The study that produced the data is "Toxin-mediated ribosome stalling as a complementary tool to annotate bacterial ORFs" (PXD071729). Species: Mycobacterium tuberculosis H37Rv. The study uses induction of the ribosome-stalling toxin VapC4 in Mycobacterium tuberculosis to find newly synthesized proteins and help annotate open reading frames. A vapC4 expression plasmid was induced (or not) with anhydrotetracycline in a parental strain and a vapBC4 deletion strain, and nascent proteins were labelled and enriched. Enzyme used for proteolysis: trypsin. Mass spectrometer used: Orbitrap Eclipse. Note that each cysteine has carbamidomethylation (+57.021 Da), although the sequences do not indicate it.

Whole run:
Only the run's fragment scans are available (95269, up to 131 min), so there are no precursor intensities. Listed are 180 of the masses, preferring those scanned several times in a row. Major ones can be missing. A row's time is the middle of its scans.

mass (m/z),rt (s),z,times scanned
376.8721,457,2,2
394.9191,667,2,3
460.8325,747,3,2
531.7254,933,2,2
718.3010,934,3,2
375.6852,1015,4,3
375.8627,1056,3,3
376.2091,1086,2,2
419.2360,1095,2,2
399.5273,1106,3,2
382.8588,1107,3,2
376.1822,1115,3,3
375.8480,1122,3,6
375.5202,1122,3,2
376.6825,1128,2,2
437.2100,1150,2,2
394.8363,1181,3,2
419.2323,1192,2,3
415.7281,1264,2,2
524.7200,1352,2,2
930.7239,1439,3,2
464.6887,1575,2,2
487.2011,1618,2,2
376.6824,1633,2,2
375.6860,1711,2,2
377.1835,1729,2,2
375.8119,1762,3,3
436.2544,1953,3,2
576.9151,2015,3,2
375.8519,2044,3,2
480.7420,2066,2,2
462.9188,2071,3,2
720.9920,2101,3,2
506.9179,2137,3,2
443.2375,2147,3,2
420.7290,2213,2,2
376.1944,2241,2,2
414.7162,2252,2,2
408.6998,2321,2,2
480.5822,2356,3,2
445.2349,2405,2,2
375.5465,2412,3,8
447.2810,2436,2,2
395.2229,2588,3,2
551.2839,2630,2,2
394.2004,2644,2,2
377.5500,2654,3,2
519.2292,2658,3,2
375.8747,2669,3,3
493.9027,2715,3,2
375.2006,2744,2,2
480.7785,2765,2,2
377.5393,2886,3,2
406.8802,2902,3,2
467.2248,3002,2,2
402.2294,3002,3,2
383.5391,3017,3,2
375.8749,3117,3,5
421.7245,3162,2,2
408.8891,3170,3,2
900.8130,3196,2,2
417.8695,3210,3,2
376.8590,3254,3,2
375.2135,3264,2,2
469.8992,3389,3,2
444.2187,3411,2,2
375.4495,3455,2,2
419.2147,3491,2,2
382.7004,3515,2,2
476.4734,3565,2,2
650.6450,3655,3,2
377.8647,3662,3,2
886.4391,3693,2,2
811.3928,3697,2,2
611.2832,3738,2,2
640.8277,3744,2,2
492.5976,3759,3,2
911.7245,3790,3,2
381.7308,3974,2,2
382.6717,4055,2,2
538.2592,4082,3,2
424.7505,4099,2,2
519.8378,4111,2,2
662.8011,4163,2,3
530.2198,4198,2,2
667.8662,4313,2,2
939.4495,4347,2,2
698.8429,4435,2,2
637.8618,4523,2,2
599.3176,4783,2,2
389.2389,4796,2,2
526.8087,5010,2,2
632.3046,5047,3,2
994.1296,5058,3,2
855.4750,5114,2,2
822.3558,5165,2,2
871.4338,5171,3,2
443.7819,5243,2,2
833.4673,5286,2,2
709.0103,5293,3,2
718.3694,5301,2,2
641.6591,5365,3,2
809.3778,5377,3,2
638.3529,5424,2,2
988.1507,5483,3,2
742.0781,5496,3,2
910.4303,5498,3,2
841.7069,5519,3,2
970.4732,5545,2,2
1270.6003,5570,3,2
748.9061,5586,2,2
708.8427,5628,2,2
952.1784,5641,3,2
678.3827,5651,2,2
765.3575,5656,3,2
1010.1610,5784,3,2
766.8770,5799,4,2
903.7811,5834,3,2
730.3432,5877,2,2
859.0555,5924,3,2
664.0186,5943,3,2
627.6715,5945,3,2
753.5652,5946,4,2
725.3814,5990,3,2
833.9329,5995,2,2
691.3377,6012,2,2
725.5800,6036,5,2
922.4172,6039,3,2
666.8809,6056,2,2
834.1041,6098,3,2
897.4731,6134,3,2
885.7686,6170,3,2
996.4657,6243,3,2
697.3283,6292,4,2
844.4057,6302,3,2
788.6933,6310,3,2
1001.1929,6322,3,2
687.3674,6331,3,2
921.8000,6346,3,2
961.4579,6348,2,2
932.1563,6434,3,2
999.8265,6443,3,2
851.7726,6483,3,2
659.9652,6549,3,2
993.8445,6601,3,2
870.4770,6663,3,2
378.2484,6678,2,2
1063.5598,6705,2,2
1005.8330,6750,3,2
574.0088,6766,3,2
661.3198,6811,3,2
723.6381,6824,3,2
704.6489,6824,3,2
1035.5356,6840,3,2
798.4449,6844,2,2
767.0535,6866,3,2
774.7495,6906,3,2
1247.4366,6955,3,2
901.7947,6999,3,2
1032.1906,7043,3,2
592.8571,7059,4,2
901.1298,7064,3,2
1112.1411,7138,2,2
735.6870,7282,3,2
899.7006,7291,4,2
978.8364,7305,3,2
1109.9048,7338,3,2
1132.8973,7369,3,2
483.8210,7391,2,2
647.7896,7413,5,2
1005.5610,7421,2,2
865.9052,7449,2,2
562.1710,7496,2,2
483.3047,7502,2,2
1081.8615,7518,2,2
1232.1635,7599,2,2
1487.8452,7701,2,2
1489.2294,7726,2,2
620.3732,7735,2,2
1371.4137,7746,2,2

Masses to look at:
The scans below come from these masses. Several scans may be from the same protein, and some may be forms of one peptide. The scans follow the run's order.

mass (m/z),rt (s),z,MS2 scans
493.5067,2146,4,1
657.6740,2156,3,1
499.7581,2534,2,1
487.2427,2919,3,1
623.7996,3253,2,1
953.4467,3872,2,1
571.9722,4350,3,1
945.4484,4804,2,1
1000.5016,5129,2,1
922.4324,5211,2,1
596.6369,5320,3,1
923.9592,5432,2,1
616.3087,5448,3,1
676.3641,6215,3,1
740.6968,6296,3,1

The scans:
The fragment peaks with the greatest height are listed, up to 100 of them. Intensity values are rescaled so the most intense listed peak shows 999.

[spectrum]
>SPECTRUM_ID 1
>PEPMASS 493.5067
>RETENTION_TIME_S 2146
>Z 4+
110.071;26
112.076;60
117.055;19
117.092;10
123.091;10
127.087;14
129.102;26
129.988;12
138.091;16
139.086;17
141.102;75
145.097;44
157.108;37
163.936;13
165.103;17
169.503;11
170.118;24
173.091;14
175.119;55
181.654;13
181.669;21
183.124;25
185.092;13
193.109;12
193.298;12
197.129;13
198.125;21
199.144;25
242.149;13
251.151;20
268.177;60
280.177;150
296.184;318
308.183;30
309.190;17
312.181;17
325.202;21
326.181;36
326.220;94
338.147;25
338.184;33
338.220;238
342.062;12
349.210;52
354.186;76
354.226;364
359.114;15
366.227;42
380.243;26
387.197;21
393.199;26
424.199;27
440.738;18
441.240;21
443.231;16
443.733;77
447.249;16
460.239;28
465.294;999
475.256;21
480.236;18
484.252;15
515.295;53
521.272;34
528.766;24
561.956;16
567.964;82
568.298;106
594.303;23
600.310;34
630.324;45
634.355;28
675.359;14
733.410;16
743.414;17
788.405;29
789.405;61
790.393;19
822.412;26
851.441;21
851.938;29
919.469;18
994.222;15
Leading candidate: TAPPARPPSTDHIDKPDR [fairly high]
What each peak is:
m/z 110.07: imm. H
m/z 145.10: a2
m/z 157.11: y1-H2O
m/z 173.09: b2
m/z 175.12: y1
m/z 242.15: a3
m/z 387.20: y3
m/z 440.74: y7^2
m/z 515.30: y4
m/z 567.96: y15^3
m/z 568.30: y15^3+i
m/z 600.31: y16^3
m/z 630.32: y5
m/z 743.41: y6
m/z 851.44: y15^2
m/z 851.94: y15^2+i

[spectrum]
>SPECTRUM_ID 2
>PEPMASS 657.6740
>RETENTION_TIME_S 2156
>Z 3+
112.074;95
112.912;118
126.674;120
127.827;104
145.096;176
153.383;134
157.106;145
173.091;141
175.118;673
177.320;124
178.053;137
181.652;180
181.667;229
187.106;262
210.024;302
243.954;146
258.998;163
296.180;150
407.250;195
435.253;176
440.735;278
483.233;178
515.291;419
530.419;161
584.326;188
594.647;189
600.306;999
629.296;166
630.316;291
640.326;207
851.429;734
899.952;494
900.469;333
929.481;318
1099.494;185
The same neutral mass as scan 1, in a different charge state and at about the same time. The peaks in common include scan 1's b2, y1, y4, y5, y7^2, y15^2 and y16^3.
Leading candidate: TAPPARPPSTDHIDKPDR [fairly high]
What each peak is:
m/z 145.10: a2
m/z 157.11: y1-H2O
m/z 173.09: b2
m/z 175.12: y1
m/z 440.74: y7^2
m/z 515.29: y4
m/z 600.31: y16^3
m/z 630.32: y5
m/z 851.43: y15^2
m/z 899.95: y16^2

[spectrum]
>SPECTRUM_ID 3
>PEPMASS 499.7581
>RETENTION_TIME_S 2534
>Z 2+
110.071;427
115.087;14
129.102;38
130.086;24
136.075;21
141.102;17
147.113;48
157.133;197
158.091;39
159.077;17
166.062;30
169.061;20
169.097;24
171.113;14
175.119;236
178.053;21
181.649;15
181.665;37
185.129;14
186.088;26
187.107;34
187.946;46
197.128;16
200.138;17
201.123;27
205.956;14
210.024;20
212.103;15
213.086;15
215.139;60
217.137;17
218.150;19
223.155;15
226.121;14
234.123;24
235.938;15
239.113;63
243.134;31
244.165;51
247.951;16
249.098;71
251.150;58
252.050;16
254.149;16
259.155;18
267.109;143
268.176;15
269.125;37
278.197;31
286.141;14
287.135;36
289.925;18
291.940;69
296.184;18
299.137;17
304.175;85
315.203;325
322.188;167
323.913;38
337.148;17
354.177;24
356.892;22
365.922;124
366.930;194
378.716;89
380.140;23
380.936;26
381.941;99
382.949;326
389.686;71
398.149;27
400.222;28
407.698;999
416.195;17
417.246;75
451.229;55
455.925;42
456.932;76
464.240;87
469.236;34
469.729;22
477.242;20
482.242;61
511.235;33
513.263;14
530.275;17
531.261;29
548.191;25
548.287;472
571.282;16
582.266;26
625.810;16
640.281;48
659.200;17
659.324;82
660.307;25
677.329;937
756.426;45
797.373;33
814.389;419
Leading candidate: ALHEMLER [high]
What each peak is:
m/z 110.07: imm. H
m/z 157.13: a2
m/z 158.09: y1-NH3
m/z 175.12: y1
m/z 185.13: b2
m/z 215.14: LE-CO internal
m/z 223.16: LH-CO internal
m/z 226.12: b4^2
m/z 239.11: HE-CO internal
m/z 243.13: LE internal
m/z 249.10: HE-H2O internal
m/z 251.15: LH internal
m/z 267.11: HE internal
m/z 287.14: y2-NH3
m/z 304.18: b3-H2O
m/z 322.19: b3
m/z 380.14: HEM-H2O internal
m/z 398.15: HEM internal
m/z 400.22: y3-NH3
m/z 407.70: y6^2
m/z 417.25: y3
m/z 451.23: b4
m/z 464.24: y7^2
m/z 511.24: LHEM internal
m/z 530.28: y4-H2O
m/z 531.26: y4-NH3
m/z 548.29: y4
m/z 582.27: b5
m/z 659.32: y5-H2O
m/z 660.31: y5-NH3
m/z 677.33: y5
m/z 814.39: y6

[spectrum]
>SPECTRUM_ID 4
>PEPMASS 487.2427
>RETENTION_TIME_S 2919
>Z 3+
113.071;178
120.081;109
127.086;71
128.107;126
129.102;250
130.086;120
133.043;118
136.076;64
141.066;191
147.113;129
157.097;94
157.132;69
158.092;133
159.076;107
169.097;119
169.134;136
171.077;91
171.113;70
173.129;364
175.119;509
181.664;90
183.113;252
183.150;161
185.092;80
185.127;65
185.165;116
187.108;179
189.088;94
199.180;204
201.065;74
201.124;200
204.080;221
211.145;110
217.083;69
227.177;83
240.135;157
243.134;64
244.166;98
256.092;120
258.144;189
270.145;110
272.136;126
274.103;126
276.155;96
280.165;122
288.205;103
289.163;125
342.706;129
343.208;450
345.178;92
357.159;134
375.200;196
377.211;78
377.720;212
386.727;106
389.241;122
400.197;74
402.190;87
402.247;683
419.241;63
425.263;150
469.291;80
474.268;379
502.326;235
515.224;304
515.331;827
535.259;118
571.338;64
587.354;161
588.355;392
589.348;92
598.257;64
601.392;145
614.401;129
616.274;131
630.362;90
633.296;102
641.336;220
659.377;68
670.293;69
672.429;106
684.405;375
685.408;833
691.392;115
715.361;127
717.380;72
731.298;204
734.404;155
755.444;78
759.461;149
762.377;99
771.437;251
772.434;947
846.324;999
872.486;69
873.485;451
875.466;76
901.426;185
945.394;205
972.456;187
Leading candidate: GRADDTDDVILNR [high]
What each peak is:
m/z 158.09: y1-NH3
m/z 175.12: y1
m/z 272.14: y2-NH3
m/z 289.16: y2
m/z 400.20: b4
m/z 402.25: y3
m/z 515.22: b5
m/z 515.33: y4
m/z 598.26: b6-H2O
m/z 614.40: y5
m/z 616.27: b6
m/z 731.30: b7
m/z 846.32: b8
m/z 945.39: b9
Likely co-fragmented peptide: EKQDTTSAVLLEK/3 at m/z 487.93, with y1 147.11, b2 258.14, y2 276.16, y3 389.24, y4 502.33, y5 601.39, y6 672.43, y7 759.46

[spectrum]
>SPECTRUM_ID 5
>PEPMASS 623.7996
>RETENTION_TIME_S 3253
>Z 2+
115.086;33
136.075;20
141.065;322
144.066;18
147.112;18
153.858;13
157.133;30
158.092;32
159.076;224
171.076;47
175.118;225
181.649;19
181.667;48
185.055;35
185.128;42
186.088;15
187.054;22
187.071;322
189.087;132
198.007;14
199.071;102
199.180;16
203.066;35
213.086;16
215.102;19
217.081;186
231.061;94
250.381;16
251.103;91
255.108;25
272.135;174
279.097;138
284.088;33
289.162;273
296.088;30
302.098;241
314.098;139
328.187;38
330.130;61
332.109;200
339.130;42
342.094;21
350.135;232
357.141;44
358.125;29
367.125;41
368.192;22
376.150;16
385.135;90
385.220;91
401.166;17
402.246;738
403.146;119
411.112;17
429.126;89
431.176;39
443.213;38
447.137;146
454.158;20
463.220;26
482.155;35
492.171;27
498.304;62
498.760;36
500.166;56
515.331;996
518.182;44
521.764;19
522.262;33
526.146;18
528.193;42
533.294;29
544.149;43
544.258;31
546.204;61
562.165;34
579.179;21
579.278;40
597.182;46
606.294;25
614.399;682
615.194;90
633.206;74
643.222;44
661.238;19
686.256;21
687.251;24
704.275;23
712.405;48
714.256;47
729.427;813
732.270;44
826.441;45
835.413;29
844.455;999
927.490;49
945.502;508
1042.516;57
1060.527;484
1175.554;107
Compared with scan 4, this peptide measures about 213.12 Da lighter. Shared peaks include that scan's y1, y2, y3, y4 and y5. Moved by the same mass: that scan's b4 to 187.07 (b2 here), b5 to 302.10 (b3 here), b6 to 403.15 (b4 here), b8 to 633.21 (b6 here), b9 to 732.27 (b7 here).
Leading candidate: ADDTDDVILNR [high]
What each peak is:
m/z 158.09: y1-NH3
m/z 159.08: a2
m/z 175.12: y1
m/z 187.07: b2
m/z 189.09: DT-CO internal
m/z 199.07: DT-H2O internal
m/z 203.07: DD-CO internal
m/z 215.10: DV internal
m/z 217.08: DT internal
m/z 231.06: DD internal
m/z 272.14: y2-NH3
m/z 284.09: b3-H2O
m/z 289.16: y2
m/z 302.10: b3
m/z 314.10: DDT-H2O internal
m/z 328.19: DVI internal
m/z 330.13: DDV internal
m/z 332.11: DDT internal
m/z 385.14: b4-H2O
m/z 385.22: y3-NH3
m/z 402.25: y3
m/z 403.15: b4
m/z 431.18: TDDV internal
m/z 443.21: DDVI internal
m/z 447.14: DDTD internal
m/z 498.30: y4-NH3
m/z 500.17: b5-H2O
m/z 515.33: y4
m/z 521.76: y9-H2O^2
m/z 579.28: y10-H2O^2
m/z 614.40: y5
m/z 615.19: b6-H2O
m/z 633.21: b6
m/z 704.28: a7
m/z 712.41: y6-NH3
m/z 714.26: b7-H2O
m/z 729.43: y6
m/z 732.27: b7
m/z 826.44: y7-H2O
m/z 844.46: y7
m/z 927.49: y8-H2O
m/z 945.50: y8
m/z 1042.52: y9-H2O
m/z 1060.53: y9
m/z 1175.55: y10

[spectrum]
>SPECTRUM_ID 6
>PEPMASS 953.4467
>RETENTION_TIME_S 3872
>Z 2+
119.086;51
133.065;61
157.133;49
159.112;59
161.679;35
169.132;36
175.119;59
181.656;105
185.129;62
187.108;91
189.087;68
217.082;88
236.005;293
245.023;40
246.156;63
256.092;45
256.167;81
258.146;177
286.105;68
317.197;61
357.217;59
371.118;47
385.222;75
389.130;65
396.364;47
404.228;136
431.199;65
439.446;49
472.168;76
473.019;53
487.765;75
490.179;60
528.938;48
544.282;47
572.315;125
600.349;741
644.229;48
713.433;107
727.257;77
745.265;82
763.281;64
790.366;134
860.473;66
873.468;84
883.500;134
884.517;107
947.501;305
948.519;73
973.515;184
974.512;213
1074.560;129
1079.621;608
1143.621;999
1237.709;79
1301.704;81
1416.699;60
Leading candidate: SESADDGTPVSM(ox)IPVSAAR [high]
What each peak is:
m/z 159.11: VS-CO internal
m/z 175.12: y1
m/z 187.11: VS internal
m/z 189.09: a2
m/z 217.08: b2
m/z 246.16: y2
m/z 258.15: VSA internal
m/z 286.11: b3-H2O
m/z 317.20: y3
m/z 389.13: SADD internal
m/z 404.23: y4
m/z 431.20: PVSM(ox) internal
m/z 472.17: b5-H2O
m/z 490.18: b5
m/z 544.28: PVSM(ox)I internal
m/z 572.32: y11^2
m/z 600.35: y6
m/z 644.23: b7-H2O
m/z 713.43: y7
m/z 745.27: b8-H2O
m/z 763.28: b8
m/z 860.47: y8
m/z 883.50: y9-CH4SO
m/z 947.50: y9
m/z 1079.62: y11-CH4SO
m/z 1143.62: y11
m/z 1301.70: y13
m/z 1416.70: y14

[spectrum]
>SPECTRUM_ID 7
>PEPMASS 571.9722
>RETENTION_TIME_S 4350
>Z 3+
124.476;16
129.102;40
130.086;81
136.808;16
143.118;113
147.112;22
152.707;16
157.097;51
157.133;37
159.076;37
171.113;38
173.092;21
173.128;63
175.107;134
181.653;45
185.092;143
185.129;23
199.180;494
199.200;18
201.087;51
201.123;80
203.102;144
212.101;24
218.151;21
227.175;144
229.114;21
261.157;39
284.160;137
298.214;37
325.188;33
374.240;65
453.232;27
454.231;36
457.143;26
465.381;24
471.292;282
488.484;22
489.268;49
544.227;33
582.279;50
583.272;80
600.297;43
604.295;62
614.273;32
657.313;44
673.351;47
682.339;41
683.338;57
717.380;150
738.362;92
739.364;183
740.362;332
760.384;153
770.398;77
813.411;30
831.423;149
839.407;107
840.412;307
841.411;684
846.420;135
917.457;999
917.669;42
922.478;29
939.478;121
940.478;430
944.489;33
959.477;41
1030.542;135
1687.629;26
Leading candidate: AVIGTAEQLASSDPGVAK [high]
What each peak is:
m/z 129.10: y1-H2O
m/z 130.09: y1-NH3
m/z 143.12: a2
m/z 147.11: y1
m/z 171.11: b2
m/z 201.12: y2-NH3
m/z 218.15: y2
m/z 374.24: y4
m/z 471.29: y5
m/z 673.35: y7
m/z 760.38: y8
m/z 770.40: b8
m/z 813.41: y9-H2O
m/z 831.42: y9

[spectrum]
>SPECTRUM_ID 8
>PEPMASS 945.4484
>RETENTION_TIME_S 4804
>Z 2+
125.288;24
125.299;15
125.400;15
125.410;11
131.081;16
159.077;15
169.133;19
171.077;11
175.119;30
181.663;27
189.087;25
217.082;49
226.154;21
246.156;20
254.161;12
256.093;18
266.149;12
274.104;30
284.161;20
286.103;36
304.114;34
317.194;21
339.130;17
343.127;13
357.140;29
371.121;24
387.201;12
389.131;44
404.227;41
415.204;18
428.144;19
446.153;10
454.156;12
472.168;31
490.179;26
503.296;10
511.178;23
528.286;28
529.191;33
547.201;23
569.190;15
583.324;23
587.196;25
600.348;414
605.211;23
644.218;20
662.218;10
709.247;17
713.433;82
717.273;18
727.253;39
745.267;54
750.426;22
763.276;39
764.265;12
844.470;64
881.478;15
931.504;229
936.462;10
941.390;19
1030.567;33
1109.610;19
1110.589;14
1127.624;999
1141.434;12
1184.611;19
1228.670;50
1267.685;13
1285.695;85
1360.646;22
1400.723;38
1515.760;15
Against scan 6, this peptide measures about 16.00 Da lighter. Shared peaks include scan 6's b5, b8, y1, y2, y3, y4, y6 and y7. Moved by the same mass: that scan's y8 to 844.47, y9 to 931.50, y11 to 1127.62, y13 to 1285.70, y14 to 1400.72.
Leading candidate: SESADDGTPVSMIPVSAAR [high]
What each peak is:
m/z 131.08: SA-CO internal
m/z 159.08: SA internal
m/z 175.12: y1
m/z 189.09: a2
m/z 217.08: b2
m/z 246.16: y2
m/z 256.09: SAD-H2O internal
m/z 266.15: PVS-H2O internal
m/z 274.10: SAD internal
m/z 284.16: PVS internal
m/z 286.10: b3-H2O
m/z 304.11: b3
m/z 317.19: y3
m/z 357.14: b4-H2O
m/z 387.20: y4-NH3
m/z 389.13: SADD internal
m/z 404.23: y4
m/z 415.20: PVSM internal
m/z 472.17: b5-H2O
m/z 490.18: b5
m/z 503.30: y5
m/z 528.29: PVSMI internal
m/z 583.32: y6-NH3
m/z 587.20: b6-H2O
m/z 600.35: y6
m/z 605.21: b6
m/z 644.22: b7-H2O
m/z 713.43: y7
m/z 745.27: b8-H2O
m/z 763.28: b8
m/z 844.47: y8
m/z 931.50: y9
m/z 941.39: b10-H2O
m/z 1030.57: y10
m/z 1109.61: y11-H2O
m/z 1110.59: y11-NH3
m/z 1127.62: y11
m/z 1228.67: y12
m/z 1267.69: y13-H2O
m/z 1285.70: y13
m/z 1400.72: y14
m/z 1515.76: y15

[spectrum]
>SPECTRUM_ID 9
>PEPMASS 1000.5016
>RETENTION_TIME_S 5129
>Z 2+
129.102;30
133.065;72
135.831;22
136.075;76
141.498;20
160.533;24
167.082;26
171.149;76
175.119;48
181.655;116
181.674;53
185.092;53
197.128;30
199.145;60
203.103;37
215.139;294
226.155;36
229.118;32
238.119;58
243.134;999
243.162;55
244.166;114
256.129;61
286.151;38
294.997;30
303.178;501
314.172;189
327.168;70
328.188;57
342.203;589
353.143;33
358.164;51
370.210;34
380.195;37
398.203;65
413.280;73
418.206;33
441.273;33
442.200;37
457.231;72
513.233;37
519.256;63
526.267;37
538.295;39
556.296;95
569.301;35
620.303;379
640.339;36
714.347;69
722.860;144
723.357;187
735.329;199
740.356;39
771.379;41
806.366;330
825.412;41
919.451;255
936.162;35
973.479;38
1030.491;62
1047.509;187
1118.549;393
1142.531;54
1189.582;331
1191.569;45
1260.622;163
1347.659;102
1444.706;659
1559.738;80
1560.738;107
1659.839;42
Leading candidate: LEVVDPSAAAQLADTTDQR [high]
What each peak is:
m/z 167.08: PS-H2O internal
m/z 171.15: VV-CO internal
m/z 175.12: y1
m/z 185.09: PS internal
m/z 199.15: VV internal
m/z 203.10: TT internal
m/z 215.14: a2
m/z 229.12: EV internal
m/z 238.12: PSA-H2O internal
m/z 243.13: b2
m/z 256.13: PSA internal
m/z 286.15: y2-NH3
m/z 303.18: y2
m/z 314.17: VVD internal
m/z 327.17: PSAA internal
m/z 328.19: EVV internal
m/z 342.20: b3
m/z 398.20: PSAAA internal
m/z 413.28: a4
m/z 418.21: y3
m/z 441.27: b4
m/z 519.26: y4
m/z 526.27: PSAAAQ internal
m/z 556.30: b5
m/z 620.30: y5
m/z 714.35: y14-NH3^2
m/z 722.86: y14^2
m/z 723.36: y14^2+i
m/z 735.33: y6
m/z 806.37: y7
m/z 919.45: y8
m/z 1030.49: y9-NH3
m/z 1047.51: y9
m/z 1118.55: y10
m/z 1189.58: y11
m/z 1260.62: y12
m/z 1347.66: y13
m/z 1444.71: y14
m/z 1559.74: y15
m/z 1560.74: y15+i

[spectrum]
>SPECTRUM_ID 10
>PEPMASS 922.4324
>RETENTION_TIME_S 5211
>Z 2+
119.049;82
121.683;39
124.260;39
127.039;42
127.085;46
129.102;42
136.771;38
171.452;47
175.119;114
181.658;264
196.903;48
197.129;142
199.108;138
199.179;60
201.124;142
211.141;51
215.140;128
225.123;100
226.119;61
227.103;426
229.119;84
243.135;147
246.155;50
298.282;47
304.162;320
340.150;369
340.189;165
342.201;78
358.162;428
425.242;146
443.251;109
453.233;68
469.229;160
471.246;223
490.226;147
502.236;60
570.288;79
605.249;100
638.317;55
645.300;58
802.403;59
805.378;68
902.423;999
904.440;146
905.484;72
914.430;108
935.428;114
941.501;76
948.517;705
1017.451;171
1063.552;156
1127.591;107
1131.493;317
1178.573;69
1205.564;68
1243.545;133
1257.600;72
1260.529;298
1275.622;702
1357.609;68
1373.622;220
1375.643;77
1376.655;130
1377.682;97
Leading candidate: EIDILENDPSLDADER [high]
What each peak is:
m/z 175.12: y1
m/z 201.12: SL internal
m/z 215.14: a2
m/z 225.12: b2-H2O
m/z 229.12: ID internal
m/z 243.14: b2
m/z 304.16: y2
m/z 340.15: b3-H2O
m/z 342.20: IDI internal
m/z 358.16: b3
m/z 443.25: a4
m/z 453.23: b4-H2O
m/z 471.25: b4
m/z 490.23: y4
m/z 605.25: y5
m/z 902.42: y8
m/z 1017.45: y9
m/z 1131.49: y10
m/z 1260.53: y11
m/z 1373.62: y12
Likely co-fragmented peptide: PELETPDDPESIYLAR/2 at m/z 922.95, with b2 227.10, y2 246.16, b3 340.19, b4 469.23, y8 948.52, y10 1178.57, y11 1275.62

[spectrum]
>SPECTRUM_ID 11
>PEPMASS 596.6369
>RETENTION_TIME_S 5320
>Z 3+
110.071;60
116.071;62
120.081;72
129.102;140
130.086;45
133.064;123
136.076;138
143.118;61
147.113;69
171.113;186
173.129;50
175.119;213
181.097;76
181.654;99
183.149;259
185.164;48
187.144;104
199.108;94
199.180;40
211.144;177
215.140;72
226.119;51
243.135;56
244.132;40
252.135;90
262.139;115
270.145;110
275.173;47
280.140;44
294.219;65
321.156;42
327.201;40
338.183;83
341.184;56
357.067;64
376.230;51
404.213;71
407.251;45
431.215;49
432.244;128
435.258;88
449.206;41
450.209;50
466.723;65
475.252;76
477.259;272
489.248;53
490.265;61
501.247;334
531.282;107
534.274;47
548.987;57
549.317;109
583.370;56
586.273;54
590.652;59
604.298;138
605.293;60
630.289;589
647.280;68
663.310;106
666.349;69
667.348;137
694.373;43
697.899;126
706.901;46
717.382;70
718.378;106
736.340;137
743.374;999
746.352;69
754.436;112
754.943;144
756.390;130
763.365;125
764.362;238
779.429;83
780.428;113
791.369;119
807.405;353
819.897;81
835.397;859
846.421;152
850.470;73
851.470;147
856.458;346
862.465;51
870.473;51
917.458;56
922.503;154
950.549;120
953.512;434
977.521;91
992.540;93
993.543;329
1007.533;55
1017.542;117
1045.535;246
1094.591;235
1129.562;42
Leading candidate: VYRDETAPLLEYYR [high]
What each peak is:
m/z 136.08: imm. Y
m/z 175.12: y1
m/z 183.15: PL-CO internal
m/z 211.14: PL internal
m/z 215.14: LE-CO internal
m/z 243.14: LE internal
m/z 252.14: TAP-H2O internal
m/z 270.15: TAP internal
m/z 321.16: y2-NH3
m/z 338.18: y2
m/z 466.72: b8^2
m/z 477.26: y7^2
m/z 501.25: y3
m/z 534.27: b4
m/z 630.29: y4
m/z 663.31: b5
m/z 743.37: y5
m/z 746.35: b6-H2O
m/z 764.36: b6
m/z 807.41: b13^2
m/z 835.40: b7
m/z 856.46: y6
m/z 953.51: y7
m/z 1017.54: a9
m/z 1045.54: b9
Likely co-fragmented peptide: AQKLEADLAELEAEGAK/3 at m/z 595.98, with y1 147.11, y3 275.17, y4 404.21, y5 475.25, y6 604.30, y7 717.38, b7 756.39, y8 846.42, y9 917.46

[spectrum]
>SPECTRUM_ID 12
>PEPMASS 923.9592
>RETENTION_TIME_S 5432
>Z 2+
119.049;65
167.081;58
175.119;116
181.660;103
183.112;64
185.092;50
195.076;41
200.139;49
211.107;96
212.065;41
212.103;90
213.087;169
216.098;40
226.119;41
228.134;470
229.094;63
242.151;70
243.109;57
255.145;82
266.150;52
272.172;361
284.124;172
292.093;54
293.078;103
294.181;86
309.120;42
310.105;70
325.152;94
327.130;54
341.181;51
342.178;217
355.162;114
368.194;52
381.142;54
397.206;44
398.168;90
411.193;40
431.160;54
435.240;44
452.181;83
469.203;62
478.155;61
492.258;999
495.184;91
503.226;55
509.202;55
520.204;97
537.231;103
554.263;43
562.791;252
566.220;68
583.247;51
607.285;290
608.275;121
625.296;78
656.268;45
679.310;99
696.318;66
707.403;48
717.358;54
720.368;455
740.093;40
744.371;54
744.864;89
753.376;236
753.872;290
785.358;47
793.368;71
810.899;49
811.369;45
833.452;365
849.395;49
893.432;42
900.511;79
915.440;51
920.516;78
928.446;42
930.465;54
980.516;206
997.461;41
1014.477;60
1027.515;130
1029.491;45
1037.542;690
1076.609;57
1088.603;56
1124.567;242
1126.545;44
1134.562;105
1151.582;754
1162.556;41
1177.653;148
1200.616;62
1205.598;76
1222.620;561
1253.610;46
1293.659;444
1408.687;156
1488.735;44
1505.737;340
Leading candidate: LNNPDAANGFILDGYPR [high]
What each peak is:
m/z 175.12: y1
m/z 185.09: PD-CO internal
m/z 200.14: a2
m/z 211.11: b2-NH3
m/z 212.10: NP internal
m/z 213.09: PD internal
m/z 228.13: b2
m/z 229.09: NN internal
m/z 243.11: ANG internal
m/z 255.15: y2-NH3
m/z 272.17: y2
m/z 284.12: PDA internal
m/z 325.15: b3-NH3
m/z 327.13: NPD internal
m/z 342.18: b3
m/z 355.16: PDAA internal
m/z 398.17: NPDA internal
m/z 435.24: y3
m/z 469.20: PDAAN internal
m/z 492.26: y4
m/z 537.23: b5-NH3
m/z 554.26: b5
m/z 607.29: y5
m/z 608.28: b6-NH3
m/z 625.30: b6
m/z 679.31: b7-NH3
m/z 720.37: y6
m/z 744.37: y14-H2O^2
m/z 744.86: y14-NH3^2
m/z 753.38: y14^2
m/z 753.87: y14^2+i
m/z 833.45: y7
m/z 849.40: b9-H2O
m/z 915.44: prec-NH3^2
m/z 980.52: y8
m/z 1037.54: y9
m/z 1134.56: y10-NH3
m/z 1151.58: y10
m/z 1205.60: y11-NH3
m/z 1222.62: y11
m/z 1293.66: y12
m/z 1408.69: y13
m/z 1505.74: y14

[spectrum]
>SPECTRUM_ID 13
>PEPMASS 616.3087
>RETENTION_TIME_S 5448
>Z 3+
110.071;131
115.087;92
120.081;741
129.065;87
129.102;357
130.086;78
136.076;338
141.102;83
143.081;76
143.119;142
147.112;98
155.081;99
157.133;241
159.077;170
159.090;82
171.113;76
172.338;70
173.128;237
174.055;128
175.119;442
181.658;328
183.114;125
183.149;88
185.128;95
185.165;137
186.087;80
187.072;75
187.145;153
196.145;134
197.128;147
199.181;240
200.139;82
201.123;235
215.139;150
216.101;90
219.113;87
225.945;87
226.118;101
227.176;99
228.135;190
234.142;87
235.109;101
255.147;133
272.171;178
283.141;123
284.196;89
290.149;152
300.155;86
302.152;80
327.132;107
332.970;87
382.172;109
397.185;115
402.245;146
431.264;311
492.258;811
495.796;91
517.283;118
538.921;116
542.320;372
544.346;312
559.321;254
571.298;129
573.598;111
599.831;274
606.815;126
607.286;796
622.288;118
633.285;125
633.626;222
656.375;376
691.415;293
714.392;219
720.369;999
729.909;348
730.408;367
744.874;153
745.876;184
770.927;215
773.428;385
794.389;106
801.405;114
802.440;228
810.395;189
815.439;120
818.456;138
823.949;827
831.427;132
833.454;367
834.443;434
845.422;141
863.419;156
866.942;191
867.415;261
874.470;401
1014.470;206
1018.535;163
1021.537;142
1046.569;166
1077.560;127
Same neutral mass as scan 12, at another charge and at about the same time. Recurring here: that scan's b2, y1, y2, y4, y5, y6 and y7.
Leading candidate: LNNPDAANGFILDGYPR [high]
What each peak is:
m/z 120.08: imm. F
m/z 136.08: imm. Y
m/z 175.12: y1
m/z 200.14: a2
m/z 228.14: b2
m/z 255.15: y2-NH3
m/z 272.17: y2
m/z 327.13: NPD internal
m/z 431.26: GFIL internal
m/z 492.26: y4
m/z 607.29: y5
m/z 720.37: y6
m/z 810.40: y15^2
m/z 815.44: y7-H2O
m/z 833.45: y7
m/z 867.42: y16^2
m/z 1014.47: b10

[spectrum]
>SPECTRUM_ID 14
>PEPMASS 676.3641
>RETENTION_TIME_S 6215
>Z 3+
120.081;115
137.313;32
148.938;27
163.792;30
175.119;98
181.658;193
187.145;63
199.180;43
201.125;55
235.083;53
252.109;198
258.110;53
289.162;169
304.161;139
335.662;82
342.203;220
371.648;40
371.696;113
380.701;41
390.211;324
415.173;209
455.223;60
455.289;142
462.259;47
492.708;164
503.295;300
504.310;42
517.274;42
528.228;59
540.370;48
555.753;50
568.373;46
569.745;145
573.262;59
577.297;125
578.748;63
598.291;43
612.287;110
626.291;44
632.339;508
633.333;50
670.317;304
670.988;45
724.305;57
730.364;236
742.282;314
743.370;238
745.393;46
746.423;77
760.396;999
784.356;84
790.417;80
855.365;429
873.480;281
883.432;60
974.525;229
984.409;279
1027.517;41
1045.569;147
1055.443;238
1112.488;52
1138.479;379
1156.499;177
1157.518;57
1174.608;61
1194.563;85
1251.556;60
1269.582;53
Leading candidate: LLDLLPPAPVDVNPPGDER [high]
What each peak is:
m/z 175.12: y1
m/z 199.18: a2
m/z 304.16: y2
m/z 335.66: y6^2
m/z 342.20: b3
m/z 455.29: b4
m/z 568.37: b5
m/z 573.26: y5
m/z 670.32: y6
m/z 730.36: y14^2
m/z 784.36: y7
m/z 883.43: y8
m/z 1194.56: y11
Likely co-fragmented peptide: NHYPDDIEATIQEITGGR/3 at m/z 676.99, with b2 252.11, y3 289.16, y4 390.21, b3 415.17, y5 503.30, y6 632.34, b6 742.28, y7 760.40, b7 855.37, y8 873.48, y9 974.53, b8 984.41, y10 1045.57, b9 1055.44, b10 1156.50, y11 1174.61, b11 1269.58

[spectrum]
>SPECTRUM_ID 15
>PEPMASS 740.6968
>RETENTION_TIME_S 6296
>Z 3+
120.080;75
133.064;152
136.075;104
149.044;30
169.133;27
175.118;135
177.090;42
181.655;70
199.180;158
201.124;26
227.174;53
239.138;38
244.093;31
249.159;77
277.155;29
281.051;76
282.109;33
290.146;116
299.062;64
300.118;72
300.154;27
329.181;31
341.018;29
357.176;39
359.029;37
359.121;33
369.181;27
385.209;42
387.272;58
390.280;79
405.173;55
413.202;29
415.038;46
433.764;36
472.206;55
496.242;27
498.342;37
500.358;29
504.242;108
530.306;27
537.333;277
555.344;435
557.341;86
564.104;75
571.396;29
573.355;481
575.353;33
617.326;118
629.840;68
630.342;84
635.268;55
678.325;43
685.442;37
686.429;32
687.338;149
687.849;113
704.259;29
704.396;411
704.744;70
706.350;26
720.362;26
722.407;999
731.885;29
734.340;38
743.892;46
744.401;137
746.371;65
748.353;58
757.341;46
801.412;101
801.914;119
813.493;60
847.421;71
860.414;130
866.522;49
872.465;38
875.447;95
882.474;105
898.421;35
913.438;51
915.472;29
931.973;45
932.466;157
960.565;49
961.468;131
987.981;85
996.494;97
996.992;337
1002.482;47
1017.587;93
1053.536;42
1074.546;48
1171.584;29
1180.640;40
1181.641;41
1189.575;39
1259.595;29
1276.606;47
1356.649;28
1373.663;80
Leading candidate: YLDAGDLVPSDLTNELVDDR [high]
What each peak is:
m/z 136.08: imm. Y
m/z 175.12: y1
m/z 249.16: a2
m/z 277.16: b2
m/z 290.15: y2
m/z 405.17: y3
m/z 504.24: y4
m/z 617.33: y5
m/z 635.27: b6
m/z 678.33: y12-H2O^2
m/z 687.34: y12^2
m/z 720.36: a7
m/z 746.37: y6
m/z 748.35: b7
m/z 847.42: b8
m/z 860.41: y7
m/z 961.47: y8
m/z 1074.55: y9
m/z 1189.58: y10
m/z 1276.61: y11
m/z 1356.65: y12-NH3
m/z 1373.66: y12

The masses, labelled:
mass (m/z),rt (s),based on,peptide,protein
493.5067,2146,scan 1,TAPPARPPSTDHIDKPDR,espK
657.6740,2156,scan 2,TAPPARPPSTDHIDKPDR,espK
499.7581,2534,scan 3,ALHEMLER,adk
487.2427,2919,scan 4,GRADDTDDVILNR,adk
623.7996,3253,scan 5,ADDTDDVILNR,adk
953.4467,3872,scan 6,SESADDGTPVSM(ox)IPVSAAR,espK
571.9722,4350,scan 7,AVIGTAEQLASSDPGVAK,espK
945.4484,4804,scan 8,SESADDGTPVSMIPVSAAR,espK
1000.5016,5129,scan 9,LEVVDPSAAAQLADTTDQR,espK
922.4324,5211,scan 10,EIDILENDPSLDADER,espK
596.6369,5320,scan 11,VYRDETAPLLEYYR,adk
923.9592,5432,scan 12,LNNPDAANGFILDGYPR,adk
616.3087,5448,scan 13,LNNPDAANGFILDGYPR,adk
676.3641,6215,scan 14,LLDLLPPAPVDVNPPGDER,espK
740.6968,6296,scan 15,YLDAGDLVPSDLTNELVDDR,adk

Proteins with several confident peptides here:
- Scans 1, 2, 6, 7, 8, 9, 10 and 14: 6 peptides of ESX-1 secretion-associated protein EspK (espK, P9WJC1). These scans cover residues 119-134, 430-466, 580-597 and 617-654 of its 729 residues.
- Scans 3, 4, 5, 11, 12, 13 and 15: 6 peptides of Adenylate kinase (adk, P9WKF5). These scans cover residues 52-88, 95-102, 128-140 and 143-156 of its 181 residues.